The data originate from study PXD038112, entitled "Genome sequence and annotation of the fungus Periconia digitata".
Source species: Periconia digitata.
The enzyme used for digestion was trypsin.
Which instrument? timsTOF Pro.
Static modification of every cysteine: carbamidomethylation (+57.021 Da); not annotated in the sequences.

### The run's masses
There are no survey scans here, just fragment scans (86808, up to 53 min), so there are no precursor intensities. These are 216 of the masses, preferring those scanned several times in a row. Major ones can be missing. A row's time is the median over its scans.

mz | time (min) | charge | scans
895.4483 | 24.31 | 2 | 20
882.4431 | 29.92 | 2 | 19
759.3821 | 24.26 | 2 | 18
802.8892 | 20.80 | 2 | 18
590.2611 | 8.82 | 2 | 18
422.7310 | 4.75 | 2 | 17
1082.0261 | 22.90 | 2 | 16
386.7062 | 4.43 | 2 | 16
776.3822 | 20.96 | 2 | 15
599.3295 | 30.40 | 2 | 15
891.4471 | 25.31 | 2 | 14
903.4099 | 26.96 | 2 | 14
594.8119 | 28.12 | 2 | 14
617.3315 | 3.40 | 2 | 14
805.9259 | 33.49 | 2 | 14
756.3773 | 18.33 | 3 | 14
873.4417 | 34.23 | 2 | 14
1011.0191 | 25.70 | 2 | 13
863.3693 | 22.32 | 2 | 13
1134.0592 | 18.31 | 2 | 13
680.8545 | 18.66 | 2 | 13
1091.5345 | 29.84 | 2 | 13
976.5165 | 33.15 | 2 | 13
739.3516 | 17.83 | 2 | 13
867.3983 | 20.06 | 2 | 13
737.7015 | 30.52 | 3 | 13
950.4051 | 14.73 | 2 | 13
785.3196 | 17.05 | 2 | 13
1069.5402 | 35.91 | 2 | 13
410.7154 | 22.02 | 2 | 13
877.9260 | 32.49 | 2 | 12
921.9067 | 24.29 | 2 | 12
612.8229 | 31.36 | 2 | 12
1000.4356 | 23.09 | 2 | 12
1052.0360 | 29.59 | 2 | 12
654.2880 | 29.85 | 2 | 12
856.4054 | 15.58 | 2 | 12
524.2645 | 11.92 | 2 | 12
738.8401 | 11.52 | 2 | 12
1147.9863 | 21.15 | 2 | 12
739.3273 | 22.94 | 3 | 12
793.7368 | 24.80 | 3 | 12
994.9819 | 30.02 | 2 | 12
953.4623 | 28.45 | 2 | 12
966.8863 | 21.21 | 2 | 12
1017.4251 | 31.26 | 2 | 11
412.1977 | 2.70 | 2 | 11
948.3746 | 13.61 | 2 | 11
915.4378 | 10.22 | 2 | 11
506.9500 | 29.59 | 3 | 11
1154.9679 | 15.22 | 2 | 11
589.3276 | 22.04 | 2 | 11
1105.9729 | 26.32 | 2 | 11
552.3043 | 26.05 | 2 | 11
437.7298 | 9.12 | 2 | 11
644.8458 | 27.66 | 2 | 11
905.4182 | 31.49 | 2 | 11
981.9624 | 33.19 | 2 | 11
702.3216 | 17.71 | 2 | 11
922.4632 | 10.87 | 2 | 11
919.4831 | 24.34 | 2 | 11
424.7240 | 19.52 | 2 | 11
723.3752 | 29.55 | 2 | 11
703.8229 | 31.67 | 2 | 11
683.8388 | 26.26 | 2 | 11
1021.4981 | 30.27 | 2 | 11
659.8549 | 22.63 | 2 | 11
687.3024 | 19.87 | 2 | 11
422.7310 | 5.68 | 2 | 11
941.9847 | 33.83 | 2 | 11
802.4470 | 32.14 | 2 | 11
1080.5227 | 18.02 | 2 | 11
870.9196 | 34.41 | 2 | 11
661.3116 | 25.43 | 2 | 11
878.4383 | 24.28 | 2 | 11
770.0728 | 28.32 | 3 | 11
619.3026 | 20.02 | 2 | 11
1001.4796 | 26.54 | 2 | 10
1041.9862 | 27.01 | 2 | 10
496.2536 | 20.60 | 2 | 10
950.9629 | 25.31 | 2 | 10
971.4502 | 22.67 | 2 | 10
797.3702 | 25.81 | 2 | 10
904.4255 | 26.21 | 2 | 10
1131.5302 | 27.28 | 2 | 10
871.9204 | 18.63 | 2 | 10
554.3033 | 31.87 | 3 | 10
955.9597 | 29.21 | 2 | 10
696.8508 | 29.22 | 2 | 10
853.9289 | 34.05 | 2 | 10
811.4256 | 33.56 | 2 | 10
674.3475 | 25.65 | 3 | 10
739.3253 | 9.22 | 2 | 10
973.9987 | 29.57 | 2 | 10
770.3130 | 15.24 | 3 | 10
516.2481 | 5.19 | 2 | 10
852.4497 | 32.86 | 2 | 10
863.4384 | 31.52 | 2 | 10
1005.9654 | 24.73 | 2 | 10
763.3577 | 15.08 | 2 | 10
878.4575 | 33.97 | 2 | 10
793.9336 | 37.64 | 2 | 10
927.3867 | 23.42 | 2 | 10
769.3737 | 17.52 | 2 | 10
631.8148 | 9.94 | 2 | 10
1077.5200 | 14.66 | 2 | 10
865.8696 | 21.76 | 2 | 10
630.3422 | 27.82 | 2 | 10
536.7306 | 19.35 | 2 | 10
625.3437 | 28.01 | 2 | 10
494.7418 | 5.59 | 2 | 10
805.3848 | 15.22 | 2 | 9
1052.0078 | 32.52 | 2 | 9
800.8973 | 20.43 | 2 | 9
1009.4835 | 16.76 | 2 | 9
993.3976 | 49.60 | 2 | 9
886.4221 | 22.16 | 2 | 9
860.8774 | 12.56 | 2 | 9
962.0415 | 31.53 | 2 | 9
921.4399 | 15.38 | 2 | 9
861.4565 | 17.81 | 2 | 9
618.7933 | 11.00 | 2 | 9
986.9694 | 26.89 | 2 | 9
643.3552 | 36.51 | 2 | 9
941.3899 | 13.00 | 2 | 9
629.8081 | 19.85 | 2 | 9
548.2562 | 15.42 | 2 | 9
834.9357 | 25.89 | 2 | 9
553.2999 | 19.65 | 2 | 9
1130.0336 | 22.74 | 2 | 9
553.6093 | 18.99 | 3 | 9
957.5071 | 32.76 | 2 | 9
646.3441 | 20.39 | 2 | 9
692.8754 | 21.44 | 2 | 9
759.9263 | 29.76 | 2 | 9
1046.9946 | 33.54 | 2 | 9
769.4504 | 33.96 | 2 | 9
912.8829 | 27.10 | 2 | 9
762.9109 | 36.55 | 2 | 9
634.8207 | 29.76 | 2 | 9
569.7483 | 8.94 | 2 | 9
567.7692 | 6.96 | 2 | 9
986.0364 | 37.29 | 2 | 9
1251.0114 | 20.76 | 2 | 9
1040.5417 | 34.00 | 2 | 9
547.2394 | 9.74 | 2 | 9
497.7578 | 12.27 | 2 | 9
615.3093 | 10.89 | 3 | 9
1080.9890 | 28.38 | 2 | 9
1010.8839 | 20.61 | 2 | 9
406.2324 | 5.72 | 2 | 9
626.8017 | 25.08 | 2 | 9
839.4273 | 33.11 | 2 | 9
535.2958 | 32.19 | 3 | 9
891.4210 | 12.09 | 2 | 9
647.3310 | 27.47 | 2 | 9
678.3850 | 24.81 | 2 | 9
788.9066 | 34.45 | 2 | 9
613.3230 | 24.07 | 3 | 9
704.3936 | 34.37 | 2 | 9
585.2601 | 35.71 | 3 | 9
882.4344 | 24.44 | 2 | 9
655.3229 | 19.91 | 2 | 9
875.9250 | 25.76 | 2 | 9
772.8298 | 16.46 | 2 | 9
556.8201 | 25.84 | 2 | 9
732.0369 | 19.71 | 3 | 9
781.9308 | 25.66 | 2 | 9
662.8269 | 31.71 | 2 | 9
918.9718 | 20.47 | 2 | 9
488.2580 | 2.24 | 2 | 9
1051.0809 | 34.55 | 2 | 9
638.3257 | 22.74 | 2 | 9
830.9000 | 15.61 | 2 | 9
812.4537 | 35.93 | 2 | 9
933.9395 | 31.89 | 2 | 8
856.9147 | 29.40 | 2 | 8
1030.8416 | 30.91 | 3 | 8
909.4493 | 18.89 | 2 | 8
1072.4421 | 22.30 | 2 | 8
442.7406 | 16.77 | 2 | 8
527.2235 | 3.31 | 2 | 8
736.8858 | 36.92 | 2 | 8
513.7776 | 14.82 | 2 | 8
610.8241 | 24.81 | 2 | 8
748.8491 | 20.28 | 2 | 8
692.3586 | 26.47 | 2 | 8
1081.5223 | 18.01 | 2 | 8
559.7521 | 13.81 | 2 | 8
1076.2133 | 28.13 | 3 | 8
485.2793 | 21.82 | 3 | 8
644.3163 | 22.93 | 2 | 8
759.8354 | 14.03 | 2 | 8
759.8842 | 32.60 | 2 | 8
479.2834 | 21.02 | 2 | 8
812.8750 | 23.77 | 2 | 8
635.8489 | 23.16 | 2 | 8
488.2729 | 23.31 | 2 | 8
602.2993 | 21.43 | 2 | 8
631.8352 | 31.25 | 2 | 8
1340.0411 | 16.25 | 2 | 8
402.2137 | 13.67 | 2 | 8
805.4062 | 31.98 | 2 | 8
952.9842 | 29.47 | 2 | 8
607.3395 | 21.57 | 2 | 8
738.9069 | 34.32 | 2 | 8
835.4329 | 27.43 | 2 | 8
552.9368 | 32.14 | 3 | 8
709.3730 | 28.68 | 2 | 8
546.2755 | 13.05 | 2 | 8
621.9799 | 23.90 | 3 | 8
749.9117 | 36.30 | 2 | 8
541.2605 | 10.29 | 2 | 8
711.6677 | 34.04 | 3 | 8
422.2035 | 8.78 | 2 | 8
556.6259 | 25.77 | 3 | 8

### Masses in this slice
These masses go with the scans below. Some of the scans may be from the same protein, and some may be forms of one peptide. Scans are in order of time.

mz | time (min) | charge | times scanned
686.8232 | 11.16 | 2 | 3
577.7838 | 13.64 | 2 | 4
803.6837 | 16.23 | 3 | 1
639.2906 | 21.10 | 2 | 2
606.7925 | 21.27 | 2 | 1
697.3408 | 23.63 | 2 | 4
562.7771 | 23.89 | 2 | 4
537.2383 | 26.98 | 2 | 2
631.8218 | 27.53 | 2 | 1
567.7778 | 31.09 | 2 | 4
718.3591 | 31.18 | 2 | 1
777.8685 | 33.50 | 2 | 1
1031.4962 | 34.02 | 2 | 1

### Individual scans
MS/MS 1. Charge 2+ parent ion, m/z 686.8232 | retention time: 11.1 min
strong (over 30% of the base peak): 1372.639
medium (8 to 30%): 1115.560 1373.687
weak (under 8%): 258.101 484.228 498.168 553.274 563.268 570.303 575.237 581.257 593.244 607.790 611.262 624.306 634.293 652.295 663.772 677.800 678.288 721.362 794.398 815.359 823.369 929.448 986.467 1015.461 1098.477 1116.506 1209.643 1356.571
Peptide call: SADLGHAYPGEQK (fairly high, 90%)
Interpreted peaks: y6 = 721.362 | y8 = 929.448 | y9 = 986.467 | y11^2+ = 607.790 | b6 = 581.257 | b7 = 652.295 | b8 = 815.359 | b11 = 1098.477 | b6-H2O = 563.268 | b7-H2O = 634.293 | a7 = 624.306 | precursor = 1372.639

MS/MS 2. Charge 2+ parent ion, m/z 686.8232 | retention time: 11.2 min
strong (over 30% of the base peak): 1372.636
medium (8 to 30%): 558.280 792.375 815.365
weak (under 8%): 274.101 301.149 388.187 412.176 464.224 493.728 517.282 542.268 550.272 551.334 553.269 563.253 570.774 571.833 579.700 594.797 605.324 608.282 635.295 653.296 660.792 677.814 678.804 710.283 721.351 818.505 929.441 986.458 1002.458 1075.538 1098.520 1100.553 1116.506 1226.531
The same precursor as scan 1 and at about the same time. Shared peaks include scan 1's b8, y6, y8 and y9.
Peptide call: SADLGHAYPGEQK (high, 99%)
Interpreted peaks: y5 = 558.280 | y6 = 721.351 | y7 = 792.375 | y8 = 929.441 | y9 = 986.458 | y9^2+ = 493.728 | y10^2+ = 550.272 | b3 = 274.101 | b8 = 815.365 | b12 = 1226.531 | y7-NH3^2+ = 388.187 | b6-H2O = 563.253 | precursor-H2O^2+ = 677.814 | precursor = 1372.636 | internal PGEQ = 412.176

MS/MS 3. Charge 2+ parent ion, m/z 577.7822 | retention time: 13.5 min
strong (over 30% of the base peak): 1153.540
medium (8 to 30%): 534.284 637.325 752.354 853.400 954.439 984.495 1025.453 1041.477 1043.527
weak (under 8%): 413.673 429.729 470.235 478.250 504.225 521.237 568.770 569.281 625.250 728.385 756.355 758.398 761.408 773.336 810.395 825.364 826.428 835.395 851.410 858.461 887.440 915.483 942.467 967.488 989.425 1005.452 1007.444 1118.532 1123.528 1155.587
Peptide call: LSTTDGSQAFK (fairly high, 95%)
Interpreted peaks: y6 = 637.325 | y7 = 752.354 | y8 = 853.400 | y9 = 954.439 | y10 = 1041.477 | y10^2+ = 521.237 | y8-H2O = 835.395 | b8-NH3 = 773.336 | precursor-H2O^2+ = 568.770 | precursor-NH3^2+ = 569.281

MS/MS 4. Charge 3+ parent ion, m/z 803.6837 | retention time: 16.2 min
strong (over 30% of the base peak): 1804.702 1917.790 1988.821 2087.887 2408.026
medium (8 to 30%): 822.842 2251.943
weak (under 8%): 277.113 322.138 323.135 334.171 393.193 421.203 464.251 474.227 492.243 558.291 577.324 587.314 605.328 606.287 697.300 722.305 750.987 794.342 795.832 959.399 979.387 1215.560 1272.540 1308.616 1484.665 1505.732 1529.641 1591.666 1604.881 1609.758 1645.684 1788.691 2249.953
Peptide call: SAYVALCDQEDSQAQHADASSR (fairly high, 90%)
Interpreted peaks: y6 = 606.287 | y12 = 1272.540 | y14 = 1529.641 | y15^2+ = 822.842 | y16 = 1804.702 | y17 = 1917.790 | y17^2+ = 959.399 | y18 = 1988.821 | y19 = 2087.887 | y20^3+ = 750.987 | b3 = 322.138 | b4 = 421.203 | b5 = 492.243 | b6 = 605.328 | b5-H2O = 474.227 | b6-H2O = 587.314 | a5 = 464.251

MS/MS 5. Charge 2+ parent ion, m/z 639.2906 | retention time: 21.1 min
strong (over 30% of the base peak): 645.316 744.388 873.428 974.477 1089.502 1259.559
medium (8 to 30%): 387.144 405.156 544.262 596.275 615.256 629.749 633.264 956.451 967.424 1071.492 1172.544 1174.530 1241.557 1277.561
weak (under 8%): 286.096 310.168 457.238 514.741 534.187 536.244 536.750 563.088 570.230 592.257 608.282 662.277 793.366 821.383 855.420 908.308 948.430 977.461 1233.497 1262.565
Peptide call: STDTEVTSFYK (high, 99%)
Interpreted peaks: y2 = 310.168 | y3 = 457.238 | y4 = 544.262 | y5 = 645.316 | y6 = 744.388 | y7 = 873.428 | y8 = 974.477 | y9 = 1089.502 | b4 = 405.156 | b6 = 633.264 | y7-H2O = 855.420 | y8-H2O = 956.451 | y9-H2O = 1071.492 | y9-H2O^2+ = 536.244 | y9-NH3^2+ = 536.750 | y10-H2O = 1172.544 | b3-H2O = 286.096 | b4-H2O = 387.144 | b6-H2O = 615.256

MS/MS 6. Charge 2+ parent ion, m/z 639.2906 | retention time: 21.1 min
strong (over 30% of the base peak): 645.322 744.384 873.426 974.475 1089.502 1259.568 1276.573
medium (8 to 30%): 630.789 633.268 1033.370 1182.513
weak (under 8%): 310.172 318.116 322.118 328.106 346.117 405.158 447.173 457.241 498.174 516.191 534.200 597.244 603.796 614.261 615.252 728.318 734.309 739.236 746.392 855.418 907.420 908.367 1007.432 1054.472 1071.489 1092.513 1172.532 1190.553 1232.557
The same precursor as scan 5 and at about the same time. Recurring here: scan 5's b6, y2, y3, y5, y6, y7, y8 and y9.
Peptide call: STDTEVTSFYK (high, 99%)
Interpreted peaks: y2 = 310.172 | y3 = 457.241 | y5 = 645.322 | y6 = 744.384 | y7 = 873.426 | y8 = 974.475 | y9 = 1089.502 | y10 = 1190.553 | b4 = 405.158 | b5 = 534.200 | b6 = 633.268 | b7 = 734.309 | y7-H2O = 855.418 | y9-H2O = 1071.489 | y10-H2O = 1172.532 | b5-H2O = 516.191 | b6-H2O = 615.252

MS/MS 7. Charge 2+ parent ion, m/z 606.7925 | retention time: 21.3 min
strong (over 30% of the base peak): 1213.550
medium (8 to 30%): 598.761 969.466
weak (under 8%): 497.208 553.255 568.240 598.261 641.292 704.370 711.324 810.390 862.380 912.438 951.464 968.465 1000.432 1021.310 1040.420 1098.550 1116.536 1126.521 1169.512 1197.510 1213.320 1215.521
Peptide call: PFGTVASSDGFK (fairly high, 90%)
Interpreted peaks: y5 = 553.255 | y7 = 711.324 | y8 = 810.390 | y10 = 968.465 | b9 = 862.380

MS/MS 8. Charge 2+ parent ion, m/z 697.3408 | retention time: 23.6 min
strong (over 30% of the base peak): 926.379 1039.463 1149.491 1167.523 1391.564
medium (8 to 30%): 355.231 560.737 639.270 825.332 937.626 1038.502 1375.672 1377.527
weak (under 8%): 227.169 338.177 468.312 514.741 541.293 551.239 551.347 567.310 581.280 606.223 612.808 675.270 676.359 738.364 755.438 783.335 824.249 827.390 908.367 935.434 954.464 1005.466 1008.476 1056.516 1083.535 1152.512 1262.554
Peptide call: LIQITEGGEDYR (high, 99%)
Interpreted peaks: y2 = 338.177 | y5 = 639.270 | y7 = 825.332 | y8 = 926.379 | y9 = 1039.463 | y10 = 1167.523 | b3 = 355.231 | b4 = 468.312 | b10 = 1056.516 | y8-H2O = 908.367 | b5-H2O = 551.347 | b10-H2O = 1038.502

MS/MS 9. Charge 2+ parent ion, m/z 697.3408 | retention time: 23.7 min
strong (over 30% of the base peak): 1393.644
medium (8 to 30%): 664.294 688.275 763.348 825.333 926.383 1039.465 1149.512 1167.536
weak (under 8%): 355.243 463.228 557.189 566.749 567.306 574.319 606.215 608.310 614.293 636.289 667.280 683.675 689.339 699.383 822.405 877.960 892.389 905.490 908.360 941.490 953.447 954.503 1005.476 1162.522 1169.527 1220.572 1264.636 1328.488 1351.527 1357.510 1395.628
Same precursor as scan 8 and at about the same time. Shared peaks include scan 8's y7, y8 and y9.
Peptide call: LIQITEGGEDYR (fairly high, 90%)
Interpreted peaks: y7 = 825.333 | y8 = 926.383 | y9 = 1039.465 | b9 = 941.490 | y10-H2O = 1149.512

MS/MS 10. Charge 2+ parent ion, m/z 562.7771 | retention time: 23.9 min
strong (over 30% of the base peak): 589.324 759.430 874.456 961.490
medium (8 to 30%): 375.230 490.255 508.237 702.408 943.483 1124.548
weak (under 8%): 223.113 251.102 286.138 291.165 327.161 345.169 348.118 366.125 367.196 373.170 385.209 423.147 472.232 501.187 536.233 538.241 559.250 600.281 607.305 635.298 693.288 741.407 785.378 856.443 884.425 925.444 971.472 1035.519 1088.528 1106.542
Peptide call: YSDGLVDISR (high, 99%)
Interpreted peaks: y3 = 375.230 | y4 = 490.255 | y5 = 589.324 | y6 = 702.408 | y7 = 759.430 | y8 = 874.456 | y9 = 961.490 | b2 = 251.102 | b3 = 366.125 | b4 = 423.147 | b5 = 536.233 | b6 = 635.298 | y7-H2O = 741.407 | y8-H2O = 856.443 | y9-H2O = 943.483 | b3-H2O = 348.118 | a5 = 508.237 | a6 = 607.305 | precursor = 1124.548 | internal DGL = 286.138 | internal SDGL = 373.170

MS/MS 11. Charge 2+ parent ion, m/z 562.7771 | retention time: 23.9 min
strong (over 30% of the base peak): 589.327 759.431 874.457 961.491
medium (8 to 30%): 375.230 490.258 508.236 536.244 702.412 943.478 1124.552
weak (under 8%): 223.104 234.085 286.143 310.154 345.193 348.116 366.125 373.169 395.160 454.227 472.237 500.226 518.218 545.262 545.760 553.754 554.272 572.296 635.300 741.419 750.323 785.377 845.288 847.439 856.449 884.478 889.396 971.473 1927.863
Same precursor as scan 10 and at about the same time. Recurring here: that scan's b6, y3, y4, y5, y6, y7, y8 and y9.
Peptide call: YSDGLVDISR (high, 99%)
Interpreted peaks: y3 = 375.230 | y4 = 490.258 | y5 = 589.327 | y6 = 702.412 | y7 = 759.431 | y8 = 874.457 | y9 = 961.491 | b3 = 366.125 | b6 = 635.300 | b7 = 750.323 | y5-NH3 = 572.296 | y7-H2O = 741.419 | y8-H2O = 856.449 | y9-H2O = 943.478 | y9-H2O^2+ = 472.237 | b3-H2O = 348.116 | b5-H2O = 518.218 | a2 = 223.104 | precursor-NH3^2+ = 554.272 | precursor = 1124.552 | internal SDGL = 373.169

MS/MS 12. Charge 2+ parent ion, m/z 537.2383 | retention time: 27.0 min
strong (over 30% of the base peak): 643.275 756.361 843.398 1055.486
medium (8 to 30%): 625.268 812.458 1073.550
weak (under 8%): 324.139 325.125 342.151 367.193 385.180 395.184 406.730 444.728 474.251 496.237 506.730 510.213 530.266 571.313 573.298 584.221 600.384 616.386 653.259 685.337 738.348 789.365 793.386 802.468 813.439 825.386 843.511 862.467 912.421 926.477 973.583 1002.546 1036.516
Peptide call: ETSLDSVWH (fairly high, 95%)
Interpreted peaks: y2 = 342.151 | y5 = 643.275 | y6 = 756.361 | y7 = 843.398 | y5-H2O = 625.268 | y6-H2O = 738.348 | y7-H2O = 825.386

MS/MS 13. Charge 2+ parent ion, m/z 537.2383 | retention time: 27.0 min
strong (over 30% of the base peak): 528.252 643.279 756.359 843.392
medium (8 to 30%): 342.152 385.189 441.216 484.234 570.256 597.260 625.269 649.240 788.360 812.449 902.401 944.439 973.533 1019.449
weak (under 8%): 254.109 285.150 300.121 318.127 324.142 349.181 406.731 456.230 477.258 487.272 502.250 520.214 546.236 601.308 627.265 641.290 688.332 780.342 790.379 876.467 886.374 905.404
The same precursor as scan 12 and at about the same time. Recurring here: that scan's y2, y5, y6 and y7.
Peptide call: ETSLDSVWH (high, 99%)
Interpreted peaks: y2 = 342.152 | y3 = 441.216 | y4 = 528.252 | y5 = 643.279 | y6 = 756.359 | y7 = 843.392 | y8 = 944.439 | b3 = 318.127 | b5 = 546.236 | y2-H2O = 324.142 | y5-H2O = 625.269

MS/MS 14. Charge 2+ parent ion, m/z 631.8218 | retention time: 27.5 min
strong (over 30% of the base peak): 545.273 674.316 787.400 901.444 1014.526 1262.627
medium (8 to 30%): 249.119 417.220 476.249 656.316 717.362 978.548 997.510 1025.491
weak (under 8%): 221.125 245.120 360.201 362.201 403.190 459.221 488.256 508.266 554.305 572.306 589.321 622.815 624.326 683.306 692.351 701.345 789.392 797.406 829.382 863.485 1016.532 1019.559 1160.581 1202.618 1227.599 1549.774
Peptide call: TFLNLEGAGAGGR (high, 99%)
Interpreted peaks: y4 = 360.201 | y5 = 417.220 | y6 = 488.256 | y7 = 545.273 | y8 = 674.316 | y9 = 787.400 | y10 = 901.444 | y11 = 1014.526 | b2 = 249.119 | b3 = 362.201 | b4 = 476.249 | b5 = 589.321 | y8-H2O = 656.316 | y11-NH3 = 997.510 | b4-NH3 = 459.221 | b5-NH3 = 572.306 | b6-NH3 = 701.345 | a2 = 221.125 | precursor-H2O^2+ = 622.815

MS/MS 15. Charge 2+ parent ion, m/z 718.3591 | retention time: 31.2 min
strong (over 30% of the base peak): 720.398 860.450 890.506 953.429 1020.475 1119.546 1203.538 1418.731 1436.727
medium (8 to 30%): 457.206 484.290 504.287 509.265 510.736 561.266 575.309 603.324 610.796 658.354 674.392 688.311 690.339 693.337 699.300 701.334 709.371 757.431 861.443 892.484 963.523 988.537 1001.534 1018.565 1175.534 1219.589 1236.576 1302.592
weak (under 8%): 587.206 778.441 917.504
Peptide call: CAWQGLPVHVAPT (medium, 80%); or anything else (very low, 20%)
Interpreted peaks: y7 = 720.398 | y9 = 890.506 | y10 = 1018.565 | b11 = 1219.589 | y10-NH3 = 1001.534 | b6-NH3 = 699.300

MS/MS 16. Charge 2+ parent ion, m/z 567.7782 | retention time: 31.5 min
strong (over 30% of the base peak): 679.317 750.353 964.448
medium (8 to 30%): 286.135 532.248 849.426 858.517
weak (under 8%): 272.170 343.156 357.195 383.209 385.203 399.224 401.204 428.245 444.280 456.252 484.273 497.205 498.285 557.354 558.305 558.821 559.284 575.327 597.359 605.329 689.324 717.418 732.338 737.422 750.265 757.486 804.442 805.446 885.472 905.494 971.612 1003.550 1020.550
Peptide call: GLDVAFMEPR (high, 99%)
Interpreted peaks: y2 = 272.170 | y3 = 401.204 | y4 = 532.248 | y5 = 679.317 | y6 = 750.353 | y7 = 849.426 | y8 = 964.448 | b3 = 286.135 | b4 = 385.203 | b5 = 456.252 | y3-H2O = 383.209 | y6-H2O = 732.338 | a5 = 428.245

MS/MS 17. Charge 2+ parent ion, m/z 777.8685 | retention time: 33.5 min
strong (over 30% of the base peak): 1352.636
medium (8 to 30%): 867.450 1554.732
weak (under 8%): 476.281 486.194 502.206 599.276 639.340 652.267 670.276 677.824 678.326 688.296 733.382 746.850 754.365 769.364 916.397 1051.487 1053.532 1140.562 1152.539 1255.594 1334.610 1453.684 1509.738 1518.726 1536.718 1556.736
Peptide call: TTPDSWLDYSITR (high, 99%)
Interpreted peaks: y4 = 476.281 | y5 = 639.340 | y6 = 754.365 | y7 = 867.450 | y8 = 1053.532 | y9 = 1140.562 | y10 = 1255.594 | y11 = 1352.636 | y12 = 1453.684 | b5 = 502.206 | b6 = 688.296 | b8 = 916.397 | y11-H2O = 1334.610 | b6-H2O = 670.276 | precursor-NH3^2+ = 769.364 | precursor = 1554.732 | internal PDSW = 486.194 | internal PDSWL = 599.276

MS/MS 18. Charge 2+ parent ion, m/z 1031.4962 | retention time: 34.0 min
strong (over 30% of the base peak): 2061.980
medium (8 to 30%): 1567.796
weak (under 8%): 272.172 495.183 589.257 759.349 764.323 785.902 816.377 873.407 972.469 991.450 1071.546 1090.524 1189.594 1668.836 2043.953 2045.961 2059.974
Peptide call: MFDTPATNLVVGGAVSDDPR (high, 99%)
Interpreted peaks: y2 = 272.172 | y5 = 589.257 | y7 = 759.349 | y8 = 816.377 | y9 = 873.407 | y10 = 972.469 | y11 = 1071.546 | y16 = 1567.796 | y17 = 1668.836 | b4 = 495.183 | b7 = 764.323 | b9 = 991.450 | b10 = 1090.524 | b11 = 1189.594 | precursor = 2061.980

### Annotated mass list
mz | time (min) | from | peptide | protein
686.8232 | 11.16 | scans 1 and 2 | SADLGHAYPGEQK | Peptide hydrolase (A0A9W4U9T4)
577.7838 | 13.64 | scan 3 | LSTTDGSQAFK | WD40 repeat-like protein (A0A9W4U2B1)
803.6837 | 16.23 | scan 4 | SAYVALCDQEDSQAQHADASSR | Peptide hydrolase (A0A9W4U9T4)
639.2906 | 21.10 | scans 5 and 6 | STDTEVTSFYK | Peptide hydrolase (A0A9W4U9T4)
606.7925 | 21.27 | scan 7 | PFGTVASSDGFK | Peptide hydrolase (A0A9W4U9T4)
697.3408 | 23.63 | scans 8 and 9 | LIQITEGGEDYR | WD40 repeat-like protein (A0A9W4U2B1)
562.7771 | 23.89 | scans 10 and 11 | YSDGLVDISR | Peptide hydrolase (A0A9W4U9T4)
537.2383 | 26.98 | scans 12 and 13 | ETSLDSVWH | Peptide hydrolase (A0A9W4U9T4)
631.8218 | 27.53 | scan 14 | TFLNLEGAGAGGR | Peptide hydrolase (A0A9W4U9T4)
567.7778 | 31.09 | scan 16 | GLDVAFMEPR | Peptide hydrolase (A0A9W4U9T4)
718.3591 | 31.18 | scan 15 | CAWQGLPVHVAPT (uncertain) | Peptide hydrolase (A0A9W4U9T4), if the peptide is right
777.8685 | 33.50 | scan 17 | TTPDSWLDYSITR | Peptide hydrolase (A0A9W4U9T4)
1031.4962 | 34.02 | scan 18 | MFDTPATNLVVGGAVSDDPR | Peptide hydrolase (A0A9W4U9T4)

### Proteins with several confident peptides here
- Scans 1, 2, 4, 5, 6, 7, 10, 11, 12, 13, 14, 16, 17 and 18: 10 peptides of Peptide hydrolase (PDIGIT_LOCUS4052, A0A9W4U9T4). These scans cover residues 220-232, 238-248, 253-264, 285-294, 306-314, 549-570, 626-638, 817-829, 851-870 and 939-948 of its 952 residues. Scan 15 may belong here too.
- Scans 3, 8 and 9: 2 peptides of WD40 repeat-like protein (PDIGIT_LOCUS1128, A0A9W4U2B1). These scans cover residues 303-314 and 506-516 of its 593 residues.